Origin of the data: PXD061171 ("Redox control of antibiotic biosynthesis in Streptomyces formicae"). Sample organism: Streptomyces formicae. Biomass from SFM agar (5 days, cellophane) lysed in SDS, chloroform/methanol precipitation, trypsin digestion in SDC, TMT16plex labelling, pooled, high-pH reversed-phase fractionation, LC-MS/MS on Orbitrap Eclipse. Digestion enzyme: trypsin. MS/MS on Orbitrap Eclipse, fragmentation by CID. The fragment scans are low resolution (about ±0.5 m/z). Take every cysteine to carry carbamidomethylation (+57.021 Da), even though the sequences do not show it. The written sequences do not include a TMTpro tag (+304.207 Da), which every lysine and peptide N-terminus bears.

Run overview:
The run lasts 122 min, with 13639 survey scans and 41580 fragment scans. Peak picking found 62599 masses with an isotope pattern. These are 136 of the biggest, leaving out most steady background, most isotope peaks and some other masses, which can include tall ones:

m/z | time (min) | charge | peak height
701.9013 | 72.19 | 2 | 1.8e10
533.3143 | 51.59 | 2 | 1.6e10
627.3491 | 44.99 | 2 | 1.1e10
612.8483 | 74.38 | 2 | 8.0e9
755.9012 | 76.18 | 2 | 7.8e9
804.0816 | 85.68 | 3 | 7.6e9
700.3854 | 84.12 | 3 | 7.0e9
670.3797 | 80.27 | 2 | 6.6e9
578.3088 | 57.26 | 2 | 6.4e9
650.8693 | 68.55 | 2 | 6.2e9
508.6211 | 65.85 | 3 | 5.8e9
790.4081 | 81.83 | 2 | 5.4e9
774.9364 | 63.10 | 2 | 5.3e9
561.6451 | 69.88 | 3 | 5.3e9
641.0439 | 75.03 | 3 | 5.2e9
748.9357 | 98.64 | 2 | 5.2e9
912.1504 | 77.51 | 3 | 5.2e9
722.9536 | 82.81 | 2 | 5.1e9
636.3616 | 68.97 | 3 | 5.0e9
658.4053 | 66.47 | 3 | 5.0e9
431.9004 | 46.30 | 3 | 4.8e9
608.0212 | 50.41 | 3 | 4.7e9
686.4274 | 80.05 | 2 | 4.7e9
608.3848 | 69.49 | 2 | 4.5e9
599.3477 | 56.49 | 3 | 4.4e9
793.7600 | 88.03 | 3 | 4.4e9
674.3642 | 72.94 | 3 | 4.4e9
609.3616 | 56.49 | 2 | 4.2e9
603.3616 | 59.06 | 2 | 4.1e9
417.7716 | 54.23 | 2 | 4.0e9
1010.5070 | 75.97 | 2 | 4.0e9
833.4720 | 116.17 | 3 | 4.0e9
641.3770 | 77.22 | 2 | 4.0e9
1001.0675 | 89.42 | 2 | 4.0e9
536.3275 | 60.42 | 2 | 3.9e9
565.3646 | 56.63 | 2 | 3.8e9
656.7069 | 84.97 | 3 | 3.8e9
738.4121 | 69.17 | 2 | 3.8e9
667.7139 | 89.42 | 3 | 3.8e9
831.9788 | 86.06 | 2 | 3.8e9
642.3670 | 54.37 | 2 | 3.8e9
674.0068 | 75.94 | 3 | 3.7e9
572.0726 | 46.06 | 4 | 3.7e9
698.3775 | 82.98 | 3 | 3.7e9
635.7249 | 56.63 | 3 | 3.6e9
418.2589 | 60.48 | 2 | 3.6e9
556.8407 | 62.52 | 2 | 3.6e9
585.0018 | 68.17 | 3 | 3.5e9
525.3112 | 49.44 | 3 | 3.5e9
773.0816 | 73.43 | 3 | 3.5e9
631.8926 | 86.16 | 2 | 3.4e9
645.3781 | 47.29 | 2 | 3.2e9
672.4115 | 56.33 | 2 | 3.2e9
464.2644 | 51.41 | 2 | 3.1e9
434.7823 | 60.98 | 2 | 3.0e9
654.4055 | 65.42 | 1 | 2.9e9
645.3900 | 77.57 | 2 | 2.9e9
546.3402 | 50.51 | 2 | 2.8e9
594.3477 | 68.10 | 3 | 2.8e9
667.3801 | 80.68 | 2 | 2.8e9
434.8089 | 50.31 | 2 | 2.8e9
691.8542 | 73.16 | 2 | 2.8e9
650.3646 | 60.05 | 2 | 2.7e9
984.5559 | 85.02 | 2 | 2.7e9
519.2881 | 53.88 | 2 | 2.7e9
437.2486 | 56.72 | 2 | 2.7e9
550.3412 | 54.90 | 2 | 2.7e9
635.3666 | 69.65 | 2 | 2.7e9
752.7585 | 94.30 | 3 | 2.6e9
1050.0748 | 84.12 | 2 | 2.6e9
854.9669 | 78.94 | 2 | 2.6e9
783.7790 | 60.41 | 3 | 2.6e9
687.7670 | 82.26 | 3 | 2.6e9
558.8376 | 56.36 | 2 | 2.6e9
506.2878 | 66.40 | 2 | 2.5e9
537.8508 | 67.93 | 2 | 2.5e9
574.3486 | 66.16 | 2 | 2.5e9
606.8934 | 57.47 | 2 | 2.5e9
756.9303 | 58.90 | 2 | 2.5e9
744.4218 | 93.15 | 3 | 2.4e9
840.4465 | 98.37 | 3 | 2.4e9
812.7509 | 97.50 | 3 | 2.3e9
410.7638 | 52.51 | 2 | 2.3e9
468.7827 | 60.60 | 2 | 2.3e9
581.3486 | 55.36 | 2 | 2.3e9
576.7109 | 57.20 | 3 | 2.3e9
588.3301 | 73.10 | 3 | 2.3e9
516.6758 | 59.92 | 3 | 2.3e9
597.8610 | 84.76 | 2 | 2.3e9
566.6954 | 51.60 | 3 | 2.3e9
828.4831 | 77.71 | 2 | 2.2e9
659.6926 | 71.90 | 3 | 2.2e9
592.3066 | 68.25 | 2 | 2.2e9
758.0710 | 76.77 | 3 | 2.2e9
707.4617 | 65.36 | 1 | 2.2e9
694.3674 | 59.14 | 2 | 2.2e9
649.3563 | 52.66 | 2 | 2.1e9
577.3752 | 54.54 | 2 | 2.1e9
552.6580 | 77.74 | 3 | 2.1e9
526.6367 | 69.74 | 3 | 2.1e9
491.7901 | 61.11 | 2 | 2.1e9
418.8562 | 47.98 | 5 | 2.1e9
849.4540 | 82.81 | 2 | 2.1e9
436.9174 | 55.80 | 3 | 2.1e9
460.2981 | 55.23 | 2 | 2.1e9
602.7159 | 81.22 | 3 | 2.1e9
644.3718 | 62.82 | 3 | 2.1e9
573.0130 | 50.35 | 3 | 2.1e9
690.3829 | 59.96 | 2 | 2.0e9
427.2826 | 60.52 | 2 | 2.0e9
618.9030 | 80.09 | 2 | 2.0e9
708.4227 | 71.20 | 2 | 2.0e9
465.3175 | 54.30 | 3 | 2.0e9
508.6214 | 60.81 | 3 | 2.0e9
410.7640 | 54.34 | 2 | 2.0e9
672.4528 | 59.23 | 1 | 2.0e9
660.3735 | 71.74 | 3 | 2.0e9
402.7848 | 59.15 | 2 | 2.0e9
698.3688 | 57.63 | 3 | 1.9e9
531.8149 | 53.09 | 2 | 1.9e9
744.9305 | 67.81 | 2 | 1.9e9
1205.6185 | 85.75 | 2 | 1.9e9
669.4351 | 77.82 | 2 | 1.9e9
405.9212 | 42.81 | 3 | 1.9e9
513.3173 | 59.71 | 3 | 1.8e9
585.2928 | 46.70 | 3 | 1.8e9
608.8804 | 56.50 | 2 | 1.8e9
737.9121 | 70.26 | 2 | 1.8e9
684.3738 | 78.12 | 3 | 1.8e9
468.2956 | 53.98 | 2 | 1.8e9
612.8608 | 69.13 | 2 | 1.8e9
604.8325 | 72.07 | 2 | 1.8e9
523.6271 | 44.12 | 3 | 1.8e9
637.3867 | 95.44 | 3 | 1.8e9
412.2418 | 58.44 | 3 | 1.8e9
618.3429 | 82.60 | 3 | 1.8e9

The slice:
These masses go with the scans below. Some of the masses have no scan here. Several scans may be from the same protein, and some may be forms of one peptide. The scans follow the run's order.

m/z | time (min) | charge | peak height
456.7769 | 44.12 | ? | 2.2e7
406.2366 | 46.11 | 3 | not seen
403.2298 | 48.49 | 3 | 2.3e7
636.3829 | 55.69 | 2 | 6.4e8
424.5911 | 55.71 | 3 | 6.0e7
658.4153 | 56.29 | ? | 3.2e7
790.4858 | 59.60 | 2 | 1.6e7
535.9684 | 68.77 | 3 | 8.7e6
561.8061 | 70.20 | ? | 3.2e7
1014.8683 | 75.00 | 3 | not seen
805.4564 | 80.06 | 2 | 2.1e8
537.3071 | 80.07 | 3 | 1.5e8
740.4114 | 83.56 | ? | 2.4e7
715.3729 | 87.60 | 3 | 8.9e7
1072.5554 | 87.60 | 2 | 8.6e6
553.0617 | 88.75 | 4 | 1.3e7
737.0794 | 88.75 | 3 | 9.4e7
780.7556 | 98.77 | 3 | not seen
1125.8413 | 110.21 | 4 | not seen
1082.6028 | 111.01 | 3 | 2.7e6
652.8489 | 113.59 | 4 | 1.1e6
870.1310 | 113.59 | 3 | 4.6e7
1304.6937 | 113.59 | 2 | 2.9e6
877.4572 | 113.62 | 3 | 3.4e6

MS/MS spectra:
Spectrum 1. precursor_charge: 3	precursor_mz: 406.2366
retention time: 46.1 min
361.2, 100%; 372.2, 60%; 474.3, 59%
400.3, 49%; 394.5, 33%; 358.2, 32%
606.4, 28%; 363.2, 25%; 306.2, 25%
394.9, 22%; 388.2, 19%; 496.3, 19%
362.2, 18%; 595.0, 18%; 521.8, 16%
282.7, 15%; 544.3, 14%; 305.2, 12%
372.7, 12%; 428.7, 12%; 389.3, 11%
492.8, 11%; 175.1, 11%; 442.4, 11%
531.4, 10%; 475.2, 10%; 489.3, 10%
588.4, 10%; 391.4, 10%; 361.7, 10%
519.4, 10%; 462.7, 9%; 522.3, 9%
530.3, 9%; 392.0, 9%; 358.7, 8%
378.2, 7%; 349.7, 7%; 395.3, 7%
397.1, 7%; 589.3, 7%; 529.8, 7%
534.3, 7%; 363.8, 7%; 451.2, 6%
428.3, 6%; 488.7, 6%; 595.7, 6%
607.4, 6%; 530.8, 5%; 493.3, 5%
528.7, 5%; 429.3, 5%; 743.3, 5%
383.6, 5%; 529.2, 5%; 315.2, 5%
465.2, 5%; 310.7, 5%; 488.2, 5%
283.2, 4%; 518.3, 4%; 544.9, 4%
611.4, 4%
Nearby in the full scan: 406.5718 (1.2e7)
Peptide candidates:
- LTSHIADR - high
Source protein: Trehalose-6-phosphate phosphatase (KY5_7210, A0A291QKY6)
Peak assignments:
y(1)+: 175.1
y(3)+: 361.2
y(4)+: 474.3
y(5)+: 611.4
y(5)++: 306.2
y(6)++: 349.7
b(2)+: 519.4
b(3)+: 606.4
b(4)+: 743.3
b(4)++: 372.2
b(5)++: 428.7
b(7)++: 521.8
b(3)-H2O+: 588.4
y(4)+ isotope: 475.2
b(3)+ isotope: 607.4

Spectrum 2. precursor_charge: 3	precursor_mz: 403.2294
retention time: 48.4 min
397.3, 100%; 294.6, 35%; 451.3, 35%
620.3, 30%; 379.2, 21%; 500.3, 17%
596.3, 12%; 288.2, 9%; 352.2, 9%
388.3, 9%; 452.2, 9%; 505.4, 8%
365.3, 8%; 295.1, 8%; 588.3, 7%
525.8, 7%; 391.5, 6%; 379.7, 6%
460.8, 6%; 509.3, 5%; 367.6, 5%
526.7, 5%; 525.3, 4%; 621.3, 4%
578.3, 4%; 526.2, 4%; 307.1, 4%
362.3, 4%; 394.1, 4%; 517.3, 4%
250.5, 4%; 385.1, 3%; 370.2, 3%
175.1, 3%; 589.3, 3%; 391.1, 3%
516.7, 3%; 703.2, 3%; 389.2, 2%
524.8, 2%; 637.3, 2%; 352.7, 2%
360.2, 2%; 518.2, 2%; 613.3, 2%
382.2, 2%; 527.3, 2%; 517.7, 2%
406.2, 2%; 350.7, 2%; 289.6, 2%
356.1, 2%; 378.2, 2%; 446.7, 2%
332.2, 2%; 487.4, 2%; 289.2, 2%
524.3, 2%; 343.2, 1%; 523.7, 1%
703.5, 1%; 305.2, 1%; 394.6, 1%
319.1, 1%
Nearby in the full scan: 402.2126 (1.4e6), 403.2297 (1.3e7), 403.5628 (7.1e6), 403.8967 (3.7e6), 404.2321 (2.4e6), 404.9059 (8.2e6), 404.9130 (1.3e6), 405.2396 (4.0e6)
Peptide candidates:
- TVDHYLR - high
Source protein: Trehalose-6-phosphate phosphatase (KY5_7210, A0A291QKY6)
Peak assignments:
y(1)+: 175.1
y(2)+: 288.2
y(3)+: 451.3
y(4)+: 588.3
y(4)++: 294.6
y(5)++: 352.2
b(2)+: 505.4
b(3)+: 620.3
b(4)++: 379.2
b(5)++: 460.8
b(6)++: 517.3
precursor-H2O+++: 397.3
y(3)+ isotope: 452.2
y(4)+ isotope: 589.3
b(3)+ isotope: 621.3

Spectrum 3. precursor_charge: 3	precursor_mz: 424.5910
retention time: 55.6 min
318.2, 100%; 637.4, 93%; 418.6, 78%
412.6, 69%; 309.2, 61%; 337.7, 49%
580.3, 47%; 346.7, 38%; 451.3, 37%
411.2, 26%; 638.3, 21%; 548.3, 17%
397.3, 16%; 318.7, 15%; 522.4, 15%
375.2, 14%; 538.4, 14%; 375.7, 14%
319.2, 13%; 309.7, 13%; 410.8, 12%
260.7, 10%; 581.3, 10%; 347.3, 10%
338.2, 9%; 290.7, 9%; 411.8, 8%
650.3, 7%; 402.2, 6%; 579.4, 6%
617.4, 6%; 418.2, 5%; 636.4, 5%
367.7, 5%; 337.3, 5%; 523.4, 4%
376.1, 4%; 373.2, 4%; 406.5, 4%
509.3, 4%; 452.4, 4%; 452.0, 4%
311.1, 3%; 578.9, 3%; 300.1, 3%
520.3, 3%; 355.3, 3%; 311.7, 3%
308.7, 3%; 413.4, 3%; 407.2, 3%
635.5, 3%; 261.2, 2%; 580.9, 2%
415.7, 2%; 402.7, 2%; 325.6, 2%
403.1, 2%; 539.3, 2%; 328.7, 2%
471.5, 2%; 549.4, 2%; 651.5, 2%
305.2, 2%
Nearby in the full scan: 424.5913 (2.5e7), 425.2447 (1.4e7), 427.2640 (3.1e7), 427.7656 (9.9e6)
Peptide candidates:
- FGAGPSK - high
Source protein: Phosphoserine aminotransferase (serC, A0A291QAX7)
Peak assignments:
y(1)+: 451.3
y(2)+: 538.4
y(3)+: 635.5
y(3)++: 318.2
y(4)++: 346.7
y(6)++: 410.8
b(2)+: 509.3
b(3)+: 580.3
b(4)+: 637.4
precursor-H2O+++: 418.6
y(2)+ isotope: 539.3
b(4)+ isotope: 638.3

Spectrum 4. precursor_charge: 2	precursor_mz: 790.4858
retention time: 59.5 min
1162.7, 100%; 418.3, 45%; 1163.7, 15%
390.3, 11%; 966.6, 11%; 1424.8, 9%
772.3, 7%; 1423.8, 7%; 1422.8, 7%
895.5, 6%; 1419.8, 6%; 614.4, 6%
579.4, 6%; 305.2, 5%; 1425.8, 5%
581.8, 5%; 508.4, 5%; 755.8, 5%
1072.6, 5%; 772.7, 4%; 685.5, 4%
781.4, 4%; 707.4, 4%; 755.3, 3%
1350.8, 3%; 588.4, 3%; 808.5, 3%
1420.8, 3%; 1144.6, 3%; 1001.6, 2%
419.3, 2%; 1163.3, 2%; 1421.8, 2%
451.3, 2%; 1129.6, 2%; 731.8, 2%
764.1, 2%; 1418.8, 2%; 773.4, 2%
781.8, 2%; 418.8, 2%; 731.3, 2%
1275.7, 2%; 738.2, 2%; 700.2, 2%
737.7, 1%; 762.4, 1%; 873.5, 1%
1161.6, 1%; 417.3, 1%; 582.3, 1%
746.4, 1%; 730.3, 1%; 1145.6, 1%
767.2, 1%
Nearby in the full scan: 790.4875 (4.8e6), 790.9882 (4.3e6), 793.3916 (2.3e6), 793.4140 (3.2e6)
Peptide candidates:
- IPVASTQAGK - high
Source protein: 3D-(3,5/4)-trihydroxycyclohexane-1,2-dione acylhydrolase (Decyclizing) (iolD, A0ABY3WRJ1)
Peak assignments:
y(1)+: 451.3
y(2)+: 508.4
y(3)+: 579.4
y(4)+: 707.4
y(5)+: 808.5
y(6)+: 895.5
y(7)+: 966.6
y(9)+: 1162.7
y(9)++: 581.8
b(1)+: 418.3
b(3)+: 614.4
b(4)+: 685.5
b(6)+: 873.5
b(7)+: 1001.6
b(8)+: 1072.6
b(9)+: 1129.6
y(9)-H2O+: 1144.6
a(1)+: 390.3

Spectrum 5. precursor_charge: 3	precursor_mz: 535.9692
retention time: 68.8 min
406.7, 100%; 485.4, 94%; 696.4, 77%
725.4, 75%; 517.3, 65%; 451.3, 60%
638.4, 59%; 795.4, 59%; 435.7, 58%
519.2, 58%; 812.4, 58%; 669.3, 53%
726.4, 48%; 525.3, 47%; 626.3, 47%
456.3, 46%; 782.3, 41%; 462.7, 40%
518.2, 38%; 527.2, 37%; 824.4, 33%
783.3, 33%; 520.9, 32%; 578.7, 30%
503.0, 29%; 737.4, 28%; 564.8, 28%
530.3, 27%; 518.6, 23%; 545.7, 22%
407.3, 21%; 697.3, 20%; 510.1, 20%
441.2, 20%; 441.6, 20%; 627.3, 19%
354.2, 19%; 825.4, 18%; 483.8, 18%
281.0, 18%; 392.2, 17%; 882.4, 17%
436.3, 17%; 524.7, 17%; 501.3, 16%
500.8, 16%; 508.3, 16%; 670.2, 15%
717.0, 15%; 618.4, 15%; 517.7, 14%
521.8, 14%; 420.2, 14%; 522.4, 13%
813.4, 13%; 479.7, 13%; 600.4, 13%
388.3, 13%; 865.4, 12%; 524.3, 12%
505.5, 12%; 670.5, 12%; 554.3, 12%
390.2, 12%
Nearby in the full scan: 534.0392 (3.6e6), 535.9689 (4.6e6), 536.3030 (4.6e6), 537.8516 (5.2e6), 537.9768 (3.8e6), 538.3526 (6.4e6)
Peptide candidates:
- SYAVVLDEHLR - high
Source protein: TolB (KY5_1933, A0A291Q5D3)
Peak assignments:
y(4)+: 554.3
y(5)+: 669.3
y(6)+: 782.3
y(7)++: 441.2
b(3)+: 626.3
b(4)+: 725.4
b(5)+: 824.4
b(1)+ or y(6)++: 392.2
a(2)+ or b(7)++: 527.2
precursor-H2O+++: 530.3
b(3)+ isotope: 627.3
y(5)+ isotope: 670.2
b(5)+ isotope: 825.4

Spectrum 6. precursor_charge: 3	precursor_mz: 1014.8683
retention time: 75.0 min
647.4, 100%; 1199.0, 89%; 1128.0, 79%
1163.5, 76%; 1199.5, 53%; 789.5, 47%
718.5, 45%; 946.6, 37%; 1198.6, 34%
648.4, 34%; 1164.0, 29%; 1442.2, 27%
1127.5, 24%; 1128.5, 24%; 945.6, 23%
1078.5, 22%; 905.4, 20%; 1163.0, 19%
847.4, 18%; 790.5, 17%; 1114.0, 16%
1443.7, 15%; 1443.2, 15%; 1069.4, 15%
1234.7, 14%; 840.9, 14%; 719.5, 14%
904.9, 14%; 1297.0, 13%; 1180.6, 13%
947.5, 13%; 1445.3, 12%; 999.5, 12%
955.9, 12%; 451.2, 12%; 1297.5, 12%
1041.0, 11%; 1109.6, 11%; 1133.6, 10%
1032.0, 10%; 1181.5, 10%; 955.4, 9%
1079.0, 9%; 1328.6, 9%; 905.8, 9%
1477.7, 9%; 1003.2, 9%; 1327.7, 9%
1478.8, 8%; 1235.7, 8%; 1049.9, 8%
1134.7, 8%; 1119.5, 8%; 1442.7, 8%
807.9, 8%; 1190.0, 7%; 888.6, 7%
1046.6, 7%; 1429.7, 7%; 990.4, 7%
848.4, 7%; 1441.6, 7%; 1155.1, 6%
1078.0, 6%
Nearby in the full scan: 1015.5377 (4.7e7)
Peptide candidates:
- AEAGVDVYAFTHNETSTGVAAPVK - high
Source protein: Phosphoserine aminotransferase (serC, A0A291QAX7)
Peak assignments:
y(1)+: 451.2
y(3)+: 647.4
y(4)+: 718.5
y(5)+: 789.5
y(6)+: 888.6
y(7)+: 945.6
y(8)+: 1046.6
y(9)+: 1133.6
y(10)+: 1234.7
y(12)+: 1477.7
y(13)++: 807.9
b(6)+: 847.4
b(7)+: 946.6
b(8)+: 1109.6
b(9)+: 1180.6
b(10)+: 1327.7
b(14)++: 905.4
b(15)++: 955.9
b(17)++: 1049.9
b(18)++: 1078.5
b(19)++: 1128.0
b(20)++: 1163.5
b(21)++: 1199.0
b(23)++: 1297.0
b(13)++ or y(22)-H2O+++: 840.9
y(3)+ isotope: 648.4
y(4)+ isotope: 719.5
y(5)+ isotope: 790.5
b(6)+ isotope: 848.4
b(7)+ isotope: 947.5
y(9)+ isotope: 1134.7
b(9)+ isotope: 1181.5
y(10)+ isotope: 1235.7
y(12)+ isotope: 1478.8

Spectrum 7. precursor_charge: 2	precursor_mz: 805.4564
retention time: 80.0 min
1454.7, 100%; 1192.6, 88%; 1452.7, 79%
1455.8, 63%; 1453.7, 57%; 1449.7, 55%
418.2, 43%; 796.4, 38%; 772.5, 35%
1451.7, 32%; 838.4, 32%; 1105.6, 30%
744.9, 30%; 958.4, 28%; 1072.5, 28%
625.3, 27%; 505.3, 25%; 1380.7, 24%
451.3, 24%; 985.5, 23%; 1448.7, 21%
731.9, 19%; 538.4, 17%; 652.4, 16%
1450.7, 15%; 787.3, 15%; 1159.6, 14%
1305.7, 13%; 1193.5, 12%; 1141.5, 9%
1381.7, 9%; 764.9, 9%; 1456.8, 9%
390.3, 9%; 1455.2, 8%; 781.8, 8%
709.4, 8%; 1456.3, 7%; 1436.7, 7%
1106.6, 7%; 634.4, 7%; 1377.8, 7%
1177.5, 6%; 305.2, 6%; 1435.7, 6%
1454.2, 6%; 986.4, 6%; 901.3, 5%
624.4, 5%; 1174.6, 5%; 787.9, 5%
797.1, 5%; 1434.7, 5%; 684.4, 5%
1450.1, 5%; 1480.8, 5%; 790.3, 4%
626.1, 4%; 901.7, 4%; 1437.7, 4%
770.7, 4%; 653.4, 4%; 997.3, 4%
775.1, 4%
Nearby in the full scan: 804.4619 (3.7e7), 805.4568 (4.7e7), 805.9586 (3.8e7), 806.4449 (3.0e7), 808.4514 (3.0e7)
Peptide candidates:
- LSFGEFSSK - high
Source protein: Phosphoserine aminotransferase (serC, A0A291QAX7)
Peak assignments:
y(1)+: 451.3
y(2)+: 538.4
y(3)+: 625.3
y(4)+: 772.5
y(6)+: 958.4
y(7)+: 1105.6
y(8)+: 1192.6
b(1)+: 418.2
b(2)+: 505.3
b(3)+: 652.4
b(4)+: 709.4
b(5)+: 838.4
b(6)+: 985.5
b(7)+: 1072.5
b(8)+: 1159.6
y(8)-H2O+: 1174.6
b(3)-H2O+: 634.4
b(8)-H2O+: 1141.5
a(1)+: 390.3
a(3)+: 624.4
precursor-H2O++: 796.4
b(3)+ isotope: 653.4
b(6)+ isotope: 986.4
y(7)+ isotope: 1106.6
y(8)+ isotope: 1193.5

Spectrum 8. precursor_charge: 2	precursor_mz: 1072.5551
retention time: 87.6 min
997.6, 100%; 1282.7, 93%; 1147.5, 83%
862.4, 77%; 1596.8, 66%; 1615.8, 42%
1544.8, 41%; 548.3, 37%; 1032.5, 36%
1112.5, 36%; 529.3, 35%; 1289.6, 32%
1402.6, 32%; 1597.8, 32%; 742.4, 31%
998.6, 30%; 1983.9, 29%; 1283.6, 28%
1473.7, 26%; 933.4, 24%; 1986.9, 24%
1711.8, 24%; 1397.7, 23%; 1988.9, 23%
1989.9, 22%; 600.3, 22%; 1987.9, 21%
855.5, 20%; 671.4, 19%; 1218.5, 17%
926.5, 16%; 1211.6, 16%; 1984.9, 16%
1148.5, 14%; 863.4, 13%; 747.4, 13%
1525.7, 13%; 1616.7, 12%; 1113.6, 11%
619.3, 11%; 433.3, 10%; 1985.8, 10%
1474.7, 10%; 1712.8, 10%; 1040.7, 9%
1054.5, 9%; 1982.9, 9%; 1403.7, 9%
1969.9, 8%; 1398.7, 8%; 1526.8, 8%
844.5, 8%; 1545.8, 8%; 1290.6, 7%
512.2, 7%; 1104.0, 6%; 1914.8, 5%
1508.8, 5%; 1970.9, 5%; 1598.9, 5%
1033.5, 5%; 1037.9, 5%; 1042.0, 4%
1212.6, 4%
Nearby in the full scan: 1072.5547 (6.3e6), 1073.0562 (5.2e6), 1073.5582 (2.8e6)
Peptide candidates:
- QDAQDAVDAALAAAPAWR - high
Source protein: L-glutamate gamma-semialdehyde dehydrogenase (KY5_5680, A0A291QGL3)
Peak assignments:
y(4)+: 529.3
y(5)+: 600.3
y(6)+: 671.4
y(7)+: 742.4
y(8)+: 855.5
y(9)+: 926.5
y(10)+: 997.6
y(11)+: 1112.5
y(12)+: 1211.6
y(13)+: 1282.7
y(14)+: 1397.7
y(15)+: 1525.7
y(16)+: 1596.8
y(17)+: 1711.8
b(1)+: 433.3
b(2)+: 548.3
b(3)+: 619.3
b(4)+: 747.4
b(5)+: 862.4
b(6)+: 933.4
b(7)+: 1032.5
b(8)+: 1147.5
b(9)+: 1218.5
b(10)+: 1289.6
b(11)+: 1402.6
b(12)+: 1473.7
b(13)+: 1544.8
b(14)+: 1615.8
b(17)+: 1969.9
y(4)-NH3+: 512.2
y(15)-NH3+: 1508.8
b(5)-H2O+: 844.5
b(5)+ isotope: 863.4
y(10)+ isotope: 998.6
b(7)+ isotope: 1033.5
y(11)+ isotope: 1113.6
b(8)+ isotope: 1148.5
y(12)+ isotope: 1212.6
y(13)+ isotope: 1283.6
b(10)+ isotope: 1290.6
y(14)+ isotope: 1398.7
b(11)+ isotope: 1403.7
b(12)+ isotope: 1474.7
b(13)+ isotope: 1545.8
y(16)+ isotope: 1597.8
b(14)+ isotope: 1616.7
b(17)+ isotope: 1970.9

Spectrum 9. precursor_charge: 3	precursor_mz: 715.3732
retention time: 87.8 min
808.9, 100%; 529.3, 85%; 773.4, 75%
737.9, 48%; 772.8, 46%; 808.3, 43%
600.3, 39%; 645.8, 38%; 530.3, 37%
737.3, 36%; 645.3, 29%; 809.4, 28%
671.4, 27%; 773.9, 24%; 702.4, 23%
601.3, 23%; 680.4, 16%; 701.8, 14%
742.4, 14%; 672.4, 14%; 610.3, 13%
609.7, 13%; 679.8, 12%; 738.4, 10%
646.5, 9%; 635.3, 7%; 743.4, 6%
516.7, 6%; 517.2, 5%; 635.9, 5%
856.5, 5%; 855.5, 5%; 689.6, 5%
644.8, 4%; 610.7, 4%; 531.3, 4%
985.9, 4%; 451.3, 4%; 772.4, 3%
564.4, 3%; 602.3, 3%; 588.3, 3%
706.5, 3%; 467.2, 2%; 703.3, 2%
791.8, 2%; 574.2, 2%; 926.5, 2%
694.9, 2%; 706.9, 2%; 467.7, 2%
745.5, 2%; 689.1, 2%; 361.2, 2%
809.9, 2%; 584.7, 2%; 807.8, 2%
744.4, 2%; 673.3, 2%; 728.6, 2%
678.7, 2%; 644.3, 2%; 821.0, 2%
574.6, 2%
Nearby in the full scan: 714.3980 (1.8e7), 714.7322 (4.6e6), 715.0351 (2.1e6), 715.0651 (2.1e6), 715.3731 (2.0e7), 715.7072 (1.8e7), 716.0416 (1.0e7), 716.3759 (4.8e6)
The same neutral mass as scan 8, at another charge and at about the same time. Shared peaks include scan 8's y(4)+, y(5)+, y(6)+, y(7)+, y(8)+ and y(9)+.
Peptide candidates:
- QDAQDAVDAALAAAPAWR - fairly high
Source protein: L-glutamate gamma-semialdehyde dehydrogenase (KY5_5680, A0A291QGL3)
Peak assignments:
y(4)+: 529.3
y(5)+: 600.3
y(6)+: 671.4
y(7)+: 742.4
y(8)+: 855.5
y(9)+: 926.5
y(17)++: 856.5
b(9)++: 610.3
b(10)++: 645.3
b(11)++: 701.8
b(12)++: 737.3
b(13)++: 773.4
b(14)++: 808.9
y(4)+ isotope: 530.3
y(6)+ isotope: 672.4
y(7)+ isotope: 743.4

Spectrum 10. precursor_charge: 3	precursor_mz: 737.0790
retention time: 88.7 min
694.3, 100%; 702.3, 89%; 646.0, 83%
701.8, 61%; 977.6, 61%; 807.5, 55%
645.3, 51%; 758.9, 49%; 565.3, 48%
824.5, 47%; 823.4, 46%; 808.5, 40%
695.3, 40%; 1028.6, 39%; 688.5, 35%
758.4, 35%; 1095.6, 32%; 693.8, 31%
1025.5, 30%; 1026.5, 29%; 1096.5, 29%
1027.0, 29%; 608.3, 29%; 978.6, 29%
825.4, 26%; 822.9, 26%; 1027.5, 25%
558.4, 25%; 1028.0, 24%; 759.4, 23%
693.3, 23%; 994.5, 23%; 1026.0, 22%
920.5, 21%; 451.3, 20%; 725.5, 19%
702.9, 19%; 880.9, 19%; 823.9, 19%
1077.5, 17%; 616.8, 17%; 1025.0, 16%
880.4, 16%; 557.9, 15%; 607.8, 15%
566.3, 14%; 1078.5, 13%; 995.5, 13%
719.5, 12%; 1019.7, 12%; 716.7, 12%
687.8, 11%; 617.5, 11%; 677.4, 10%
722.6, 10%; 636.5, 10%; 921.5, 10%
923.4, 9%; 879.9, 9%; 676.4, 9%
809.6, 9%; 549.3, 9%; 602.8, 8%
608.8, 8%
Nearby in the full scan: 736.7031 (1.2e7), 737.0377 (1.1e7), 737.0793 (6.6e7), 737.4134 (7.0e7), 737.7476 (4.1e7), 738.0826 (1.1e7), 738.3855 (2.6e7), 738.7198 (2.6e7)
Peptide candidates:
- AFWDVATHGLIENK - high
Source protein: Phosphoserine aminotransferase (serC, A0A291QAX7)
Peak assignments:
y(1)+: 451.3
y(2)+: 565.3
y(3)+: 694.3
y(4)+: 807.5
y(5)+: 920.5
y(6)+: 977.6
y(7)++: 557.9
y(10)++: 693.8
b(4)+: 824.5
b(5)+: 923.4
b(6)+: 994.5
b(7)+: 1095.6
b(8)++: 616.8
b(9)++: 645.3
b(10)++: 702.3
b(11)++: 758.9
b(12)++: 823.4
b(13)++: 879.9
y(3)-H2O+: 676.4
y(3)-NH3+: 677.4
b(7)-H2O+: 1077.5
b(9)-H2O++: 636.5
y(2)+ isotope: 566.3
y(3)+ isotope: 695.3
b(4)+ isotope: 825.4
y(5)+ isotope: 921.5
y(6)+ isotope: 978.6
b(6)+ isotope: 995.5
b(7)-H2O+ isotope: 1078.5

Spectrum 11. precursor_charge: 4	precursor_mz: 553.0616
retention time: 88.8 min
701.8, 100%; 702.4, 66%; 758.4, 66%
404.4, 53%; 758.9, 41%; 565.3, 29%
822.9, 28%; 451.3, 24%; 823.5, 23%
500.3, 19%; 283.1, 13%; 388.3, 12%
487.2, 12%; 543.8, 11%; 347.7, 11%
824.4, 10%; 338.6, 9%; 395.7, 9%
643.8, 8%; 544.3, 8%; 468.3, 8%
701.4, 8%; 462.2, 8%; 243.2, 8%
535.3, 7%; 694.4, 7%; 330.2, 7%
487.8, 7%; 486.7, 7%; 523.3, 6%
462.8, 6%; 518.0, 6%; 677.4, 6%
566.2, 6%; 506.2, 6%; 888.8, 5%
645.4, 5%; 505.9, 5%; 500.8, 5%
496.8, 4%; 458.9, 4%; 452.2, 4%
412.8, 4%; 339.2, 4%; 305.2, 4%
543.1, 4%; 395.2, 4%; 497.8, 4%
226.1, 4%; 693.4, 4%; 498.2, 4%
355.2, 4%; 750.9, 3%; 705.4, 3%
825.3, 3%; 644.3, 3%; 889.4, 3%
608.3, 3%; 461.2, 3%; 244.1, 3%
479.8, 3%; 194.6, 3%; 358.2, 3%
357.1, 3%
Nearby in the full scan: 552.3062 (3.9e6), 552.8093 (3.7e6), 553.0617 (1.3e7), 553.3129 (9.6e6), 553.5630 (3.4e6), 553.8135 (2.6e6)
The same neutral mass as scan 10, in a different charge state and at about the same time. Shared peaks include that scan's b(9)++, b(10)++, y(1)+, y(2)+ and y(3)+.
Peptide candidates:
- AFWDVATHGLIENK - high
Source protein: Phosphoserine aminotransferase (serC, A0A291QAX7)
Peak assignments:
y(1)+: 451.3
y(2)+: 565.3
y(2)++: 283.1
y(3)+: 694.4
y(3)++: 347.7
y(4)++: 404.4
y(9)++: 643.8
y(11)++: 750.9
b(2)+: 523.3
b(9)++: 645.4
b(10)++: 701.8
b(11)++: 758.4
b(12)++: 822.9
y(1)+ isotope: 452.2
y(2)+ isotope: 566.2

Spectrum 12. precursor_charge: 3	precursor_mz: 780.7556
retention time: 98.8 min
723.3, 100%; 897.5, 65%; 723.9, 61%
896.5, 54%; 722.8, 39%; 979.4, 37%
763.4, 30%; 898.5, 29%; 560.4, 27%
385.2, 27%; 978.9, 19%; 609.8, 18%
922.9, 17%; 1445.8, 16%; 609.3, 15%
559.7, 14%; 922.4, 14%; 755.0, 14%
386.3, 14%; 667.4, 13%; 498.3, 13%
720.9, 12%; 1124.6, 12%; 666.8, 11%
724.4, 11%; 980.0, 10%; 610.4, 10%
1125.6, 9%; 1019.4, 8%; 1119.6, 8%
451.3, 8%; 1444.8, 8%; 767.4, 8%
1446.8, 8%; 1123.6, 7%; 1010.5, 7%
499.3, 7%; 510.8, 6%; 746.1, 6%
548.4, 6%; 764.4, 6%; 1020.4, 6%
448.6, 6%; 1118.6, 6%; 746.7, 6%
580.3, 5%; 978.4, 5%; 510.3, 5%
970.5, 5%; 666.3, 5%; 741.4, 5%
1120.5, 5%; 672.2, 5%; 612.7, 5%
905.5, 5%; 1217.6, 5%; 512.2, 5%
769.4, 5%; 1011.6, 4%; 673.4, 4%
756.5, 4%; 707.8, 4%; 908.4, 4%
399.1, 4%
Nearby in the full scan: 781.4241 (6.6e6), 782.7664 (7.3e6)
Peptide candidates:
- QVENEDVVNLPDWLPLR - fairly high
Source protein: Trehalose-6-phosphate phosphatase (KY5_7210, A0A291QKY6)
Peak assignments:
y(3)+: 385.2
y(4)+: 498.3
y(7)+: 896.5
y(9)+: 1123.6
b(6)+: 1019.4
b(7)+: 1118.6
b(7)++: 559.7
b(8)+: 1217.6
b(8)++: 609.3
b(9)++: 666.8
b(10)+: 1444.8
b(10)++: 723.3
b(13)++: 922.4
b(14)++: 978.9
y(5)-NH3+: 667.4
b(6)+ isotope: 1020.4

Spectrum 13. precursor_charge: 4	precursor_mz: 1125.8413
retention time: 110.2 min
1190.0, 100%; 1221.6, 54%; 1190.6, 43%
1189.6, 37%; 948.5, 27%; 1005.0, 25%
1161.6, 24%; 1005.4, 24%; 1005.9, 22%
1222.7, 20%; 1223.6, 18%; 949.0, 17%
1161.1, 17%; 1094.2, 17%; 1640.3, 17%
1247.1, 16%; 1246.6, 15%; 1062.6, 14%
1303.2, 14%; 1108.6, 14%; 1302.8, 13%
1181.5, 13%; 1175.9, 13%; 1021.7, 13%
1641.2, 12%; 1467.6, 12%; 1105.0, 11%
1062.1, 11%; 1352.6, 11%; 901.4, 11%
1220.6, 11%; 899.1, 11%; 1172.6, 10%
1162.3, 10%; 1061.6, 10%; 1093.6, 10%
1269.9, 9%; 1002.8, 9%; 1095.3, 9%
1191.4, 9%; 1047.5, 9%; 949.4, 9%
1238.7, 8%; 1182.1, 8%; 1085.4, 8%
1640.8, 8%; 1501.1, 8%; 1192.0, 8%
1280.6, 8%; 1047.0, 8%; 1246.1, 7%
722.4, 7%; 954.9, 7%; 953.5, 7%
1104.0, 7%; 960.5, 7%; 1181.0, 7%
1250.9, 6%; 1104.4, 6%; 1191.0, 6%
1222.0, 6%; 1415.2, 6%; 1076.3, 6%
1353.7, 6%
Peptide candidates:
- EGVGNLFSLPEGYEVILGNGGSTAFWDVATHGLIENK isolated at M+1 - low
- EGVGNLFSLPEGYEVILGN(deam)GGSTAFWDVATHGLIENK - very low
- EGVGNLFSLPEGYEVILGNGGSTAFWDVATHGLIEN(deam)K - very low
Either deamidation, or the instrument picked a heavier isotope.
Source protein: Phosphoserine aminotransferase (serC, A0A291QAX7)
Peak assignments (top candidate):
y(16)++: 1047.0
y(18)++: 1104.0
y(19)++: 1161.1
y(20)++: 1190.0
y(21)++: 1246.6
y(22)++: 1302.8
y(23)++: 1352.6
y(28)++: 1640.3
y(28)+++: 1093.6
b(7)+: 1021.7
b(8)+: 1108.6
b(9)+: 1221.6
b(20)++: 1175.9
y(6)-NH3+: 960.5
b(22)-H2O++: 1238.7
y(27)+++ or b(17)++: 1061.6

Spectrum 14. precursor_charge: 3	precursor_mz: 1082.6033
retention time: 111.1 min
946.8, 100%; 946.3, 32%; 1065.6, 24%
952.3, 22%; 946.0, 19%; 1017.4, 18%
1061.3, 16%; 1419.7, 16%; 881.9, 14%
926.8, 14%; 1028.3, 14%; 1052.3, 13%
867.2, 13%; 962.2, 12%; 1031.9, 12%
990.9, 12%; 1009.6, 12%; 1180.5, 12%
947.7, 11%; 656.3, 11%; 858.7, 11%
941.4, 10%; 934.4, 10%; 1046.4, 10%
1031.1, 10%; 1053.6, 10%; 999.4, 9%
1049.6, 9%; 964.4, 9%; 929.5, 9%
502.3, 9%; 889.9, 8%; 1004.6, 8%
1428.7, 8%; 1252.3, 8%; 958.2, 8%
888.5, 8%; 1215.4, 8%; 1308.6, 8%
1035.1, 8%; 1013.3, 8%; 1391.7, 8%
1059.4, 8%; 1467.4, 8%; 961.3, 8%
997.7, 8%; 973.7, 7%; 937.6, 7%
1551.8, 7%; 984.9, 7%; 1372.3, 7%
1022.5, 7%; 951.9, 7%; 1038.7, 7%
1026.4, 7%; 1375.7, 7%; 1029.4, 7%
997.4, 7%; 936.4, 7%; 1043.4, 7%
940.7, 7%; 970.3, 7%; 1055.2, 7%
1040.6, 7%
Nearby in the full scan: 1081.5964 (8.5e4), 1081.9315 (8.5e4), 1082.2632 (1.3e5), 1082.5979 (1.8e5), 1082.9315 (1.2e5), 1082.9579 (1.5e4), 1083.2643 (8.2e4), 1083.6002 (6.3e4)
Peptide candidates: no confident match

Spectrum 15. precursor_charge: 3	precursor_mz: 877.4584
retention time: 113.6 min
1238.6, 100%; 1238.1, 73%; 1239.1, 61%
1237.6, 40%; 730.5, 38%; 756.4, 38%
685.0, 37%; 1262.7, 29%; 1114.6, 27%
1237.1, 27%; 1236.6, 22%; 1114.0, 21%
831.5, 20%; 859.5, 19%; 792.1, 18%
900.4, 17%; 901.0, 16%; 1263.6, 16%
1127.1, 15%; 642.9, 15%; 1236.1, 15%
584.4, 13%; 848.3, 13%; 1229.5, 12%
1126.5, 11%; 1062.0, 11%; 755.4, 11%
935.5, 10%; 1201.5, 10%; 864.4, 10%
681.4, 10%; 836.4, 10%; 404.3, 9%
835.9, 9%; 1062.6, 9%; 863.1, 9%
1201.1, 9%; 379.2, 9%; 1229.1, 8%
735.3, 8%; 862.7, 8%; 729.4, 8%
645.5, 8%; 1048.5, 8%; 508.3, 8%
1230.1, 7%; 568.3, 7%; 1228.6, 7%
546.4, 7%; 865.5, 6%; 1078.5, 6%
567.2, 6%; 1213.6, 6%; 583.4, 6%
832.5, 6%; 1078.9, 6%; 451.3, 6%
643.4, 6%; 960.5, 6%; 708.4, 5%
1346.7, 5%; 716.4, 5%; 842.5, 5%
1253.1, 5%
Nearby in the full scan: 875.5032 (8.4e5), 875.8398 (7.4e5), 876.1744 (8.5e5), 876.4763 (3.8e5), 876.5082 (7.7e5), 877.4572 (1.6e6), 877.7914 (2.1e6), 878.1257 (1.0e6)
Peptide candidates: none found

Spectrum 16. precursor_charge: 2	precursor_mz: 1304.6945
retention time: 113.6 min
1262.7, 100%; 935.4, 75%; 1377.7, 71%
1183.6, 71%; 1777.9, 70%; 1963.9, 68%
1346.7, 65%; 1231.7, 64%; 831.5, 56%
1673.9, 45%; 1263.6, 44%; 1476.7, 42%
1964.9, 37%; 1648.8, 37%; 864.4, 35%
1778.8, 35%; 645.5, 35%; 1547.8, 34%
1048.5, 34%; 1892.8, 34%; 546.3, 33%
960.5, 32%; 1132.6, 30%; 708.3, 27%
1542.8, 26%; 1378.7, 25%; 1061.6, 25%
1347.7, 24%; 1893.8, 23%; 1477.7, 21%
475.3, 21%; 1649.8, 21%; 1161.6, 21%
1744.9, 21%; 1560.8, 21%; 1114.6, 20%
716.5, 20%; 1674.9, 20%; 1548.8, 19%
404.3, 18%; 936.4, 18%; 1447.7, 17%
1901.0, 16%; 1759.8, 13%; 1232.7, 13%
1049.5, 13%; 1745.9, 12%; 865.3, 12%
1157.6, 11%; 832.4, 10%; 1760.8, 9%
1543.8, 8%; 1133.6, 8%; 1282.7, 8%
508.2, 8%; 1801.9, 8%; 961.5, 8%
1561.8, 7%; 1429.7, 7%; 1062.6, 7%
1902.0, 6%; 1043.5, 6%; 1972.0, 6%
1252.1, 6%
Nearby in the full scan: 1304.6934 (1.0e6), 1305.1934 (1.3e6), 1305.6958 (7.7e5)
Peptide candidates:
- VAAVADETAVDTLIAGVAEEFGR - high
Source protein: 3-oxoacyl-[acyl-carrier protein] reductase (KY5_7981c, A0A291QMR7)
Peak assignments:
y(4)+: 508.2
y(6)+: 708.3
y(8)+: 864.4
y(9)+: 935.4
y(10)+: 1048.5
y(11)+: 1161.6
y(12)+: 1262.7
y(13)+: 1377.7
y(14)+: 1476.7
y(15)+: 1547.8
y(16)+: 1648.8
y(17)+: 1777.9
y(18)+: 1892.8
y(19)+: 1963.9
b(1)+: 404.3
b(2)+: 475.3
b(3)+: 546.3
b(4)+: 645.5
b(5)+: 716.5
b(6)+: 831.5
b(7)+: 960.5
b(8)+: 1061.6
b(9)+: 1132.6
b(10)+: 1231.7
b(11)+: 1346.7
b(12)+: 1447.7
b(13)+: 1560.8
b(14)+: 1673.9
b(15)+: 1744.9
b(16)+: 1801.9
b(17)+: 1901.0
b(18)+: 1972.0
y(17)-H2O+: 1759.8
b(8)-H2O+: 1043.5
b(9)-H2O+: 1114.6
b(12)-H2O+: 1429.7
b(13)-H2O+: 1542.8
b(6)+ isotope: 832.4
y(8)+ isotope: 865.3
y(9)+ isotope: 936.4
b(7)+ isotope: 961.5
y(10)+ isotope: 1049.5
b(8)+ isotope: 1062.6
b(9)+ isotope: 1133.6
b(10)+ isotope: 1232.7
y(12)+ isotope: 1263.6
b(11)+ isotope: 1347.7
y(13)+ isotope: 1378.7
y(14)+ isotope: 1477.7
b(13)-H2O+ isotope: 1543.8
y(15)+ isotope: 1548.8
b(13)+ isotope: 1561.8
y(16)+ isotope: 1649.8
b(14)+ isotope: 1674.9
b(15)+ isotope: 1745.9
y(17)+ isotope: 1778.8
y(18)+ isotope: 1893.8
b(17)+ isotope: 1902.0
y(19)+ isotope: 1964.9

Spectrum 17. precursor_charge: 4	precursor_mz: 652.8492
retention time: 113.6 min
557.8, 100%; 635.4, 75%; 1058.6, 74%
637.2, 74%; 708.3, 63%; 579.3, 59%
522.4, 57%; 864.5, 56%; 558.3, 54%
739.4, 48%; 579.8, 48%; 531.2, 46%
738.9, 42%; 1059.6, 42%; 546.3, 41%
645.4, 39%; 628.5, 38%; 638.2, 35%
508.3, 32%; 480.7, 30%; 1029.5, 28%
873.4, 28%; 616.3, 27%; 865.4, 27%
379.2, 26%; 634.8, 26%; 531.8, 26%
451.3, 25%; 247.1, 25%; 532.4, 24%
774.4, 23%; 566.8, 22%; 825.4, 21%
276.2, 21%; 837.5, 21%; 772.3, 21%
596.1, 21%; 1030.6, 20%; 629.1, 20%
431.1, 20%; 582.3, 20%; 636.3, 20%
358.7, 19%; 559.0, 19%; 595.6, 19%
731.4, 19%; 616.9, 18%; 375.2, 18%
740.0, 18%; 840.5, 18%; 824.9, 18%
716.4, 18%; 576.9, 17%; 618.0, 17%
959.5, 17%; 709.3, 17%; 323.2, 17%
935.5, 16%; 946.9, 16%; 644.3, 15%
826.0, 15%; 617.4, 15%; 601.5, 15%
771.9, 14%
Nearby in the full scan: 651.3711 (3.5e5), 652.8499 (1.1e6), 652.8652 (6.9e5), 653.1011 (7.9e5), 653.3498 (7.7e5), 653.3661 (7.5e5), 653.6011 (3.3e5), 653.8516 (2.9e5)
Same neutral mass as scan 16, in a different charge state and at about the same time. The peaks in common include scan 16's b(3)+, b(4)+, b(5)+, y(4)+, y(6)+, y(8)+ and y(9)+.
Peptide candidates:
- VAAVADETAVDTLIAGVAEEFGR - high
Source protein: 3-oxoacyl-[acyl-carrier protein] reductase (KY5_7981c, A0A291QMR7)
Peak assignments:
y(3)+: 379.2
y(4)+: 508.3
y(5)+: 637.2
y(6)+: 708.3
y(8)+: 864.5
y(9)+: 935.5
y(14)++: 738.9
y(15)++: 774.4
y(16)++: 825.4
y(18)++: 946.9
b(3)+: 546.3
b(4)+: 645.4
b(5)+: 716.4
b(14)++: 837.5
b(13)-H2O++: 771.9
y(5)+ isotope: 638.2
y(6)+ isotope: 709.3
y(8)+ isotope: 865.4

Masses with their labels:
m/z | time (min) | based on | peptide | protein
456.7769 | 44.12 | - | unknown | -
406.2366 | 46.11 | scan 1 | LTSHIADR | Trehalose-6-phosphate phosphatase (A0A291QKY6)
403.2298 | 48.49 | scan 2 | TVDHYLR | Trehalose-6-phosphate phosphatase (A0A291QKY6)
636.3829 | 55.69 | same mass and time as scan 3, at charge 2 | FGAGPSK | serC
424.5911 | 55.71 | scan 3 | FGAGPSK | serC
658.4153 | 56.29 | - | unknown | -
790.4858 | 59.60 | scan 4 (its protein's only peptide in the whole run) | IPVASTQAGK | iolD (rests on one peptide)
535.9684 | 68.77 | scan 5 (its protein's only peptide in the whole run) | SYAVVLDEHLR | TolB (A0A291Q5D3) (rests on one peptide)
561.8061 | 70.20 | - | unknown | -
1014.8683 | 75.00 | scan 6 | AEAGVDVYAFTHNETSTGVAAPVK | serC
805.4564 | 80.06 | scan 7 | LSFGEFSSK | serC
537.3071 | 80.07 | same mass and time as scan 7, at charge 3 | LSFGEFSSK | serC
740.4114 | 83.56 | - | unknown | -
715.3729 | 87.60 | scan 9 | QDAQDAVDAALAAAPAWR | L-glutamate gamma-semialdehyde dehydrogenase (A0A291QGL3)
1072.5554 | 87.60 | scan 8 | QDAQDAVDAALAAAPAWR | L-glutamate gamma-semialdehyde dehydrogenase (A0A291QGL3)
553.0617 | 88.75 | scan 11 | AFWDVATHGLIENK | serC
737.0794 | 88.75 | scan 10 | AFWDVATHGLIENK | serC
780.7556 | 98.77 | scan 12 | QVENEDVVNLPDWLPLR | Trehalose-6-phosphate phosphatase (A0A291QKY6)
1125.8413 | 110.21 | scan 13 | EGVGNLFSLPEGYEVILGNGGSTAFWDVATHGLIENK isolated at M+1 (uncertain) | serC
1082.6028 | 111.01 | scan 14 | unknown | -
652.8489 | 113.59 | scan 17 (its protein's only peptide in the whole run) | VAAVADETAVDTLIAGVAEEFGR | 3-oxoacyl-[acyl-carrier protein] reductase (A0A291QMR7) (rests on one peptide)
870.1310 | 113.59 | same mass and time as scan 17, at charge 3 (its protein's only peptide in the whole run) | VAAVADETAVDTLIAGVAEEFGR | 3-oxoacyl-[acyl-carrier protein] reductase (A0A291QMR7) (rests on one peptide)
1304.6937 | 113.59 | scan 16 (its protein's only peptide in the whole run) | VAAVADETAVDTLIAGVAEEFGR | 3-oxoacyl-[acyl-carrier protein] reductase (A0A291QMR7) (rests on one peptide)
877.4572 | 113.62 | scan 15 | unknown | -

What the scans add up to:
- Scans 1, 2 and 12: 3 peptides of Trehalose-6-phosphate phosphatase (KY5_7210, A0A291QKY6). These scans cover residues 62-86 and 651-657 of its 801 residues.
- Scans 3, 6, 7, 10, 11 and 13: 5 peptides of Phosphoserine aminotransferase (serC, A0A291QAX7). These scans cover residues 17-23, 58-94, 98-106 and 135-158 of its 372 residues.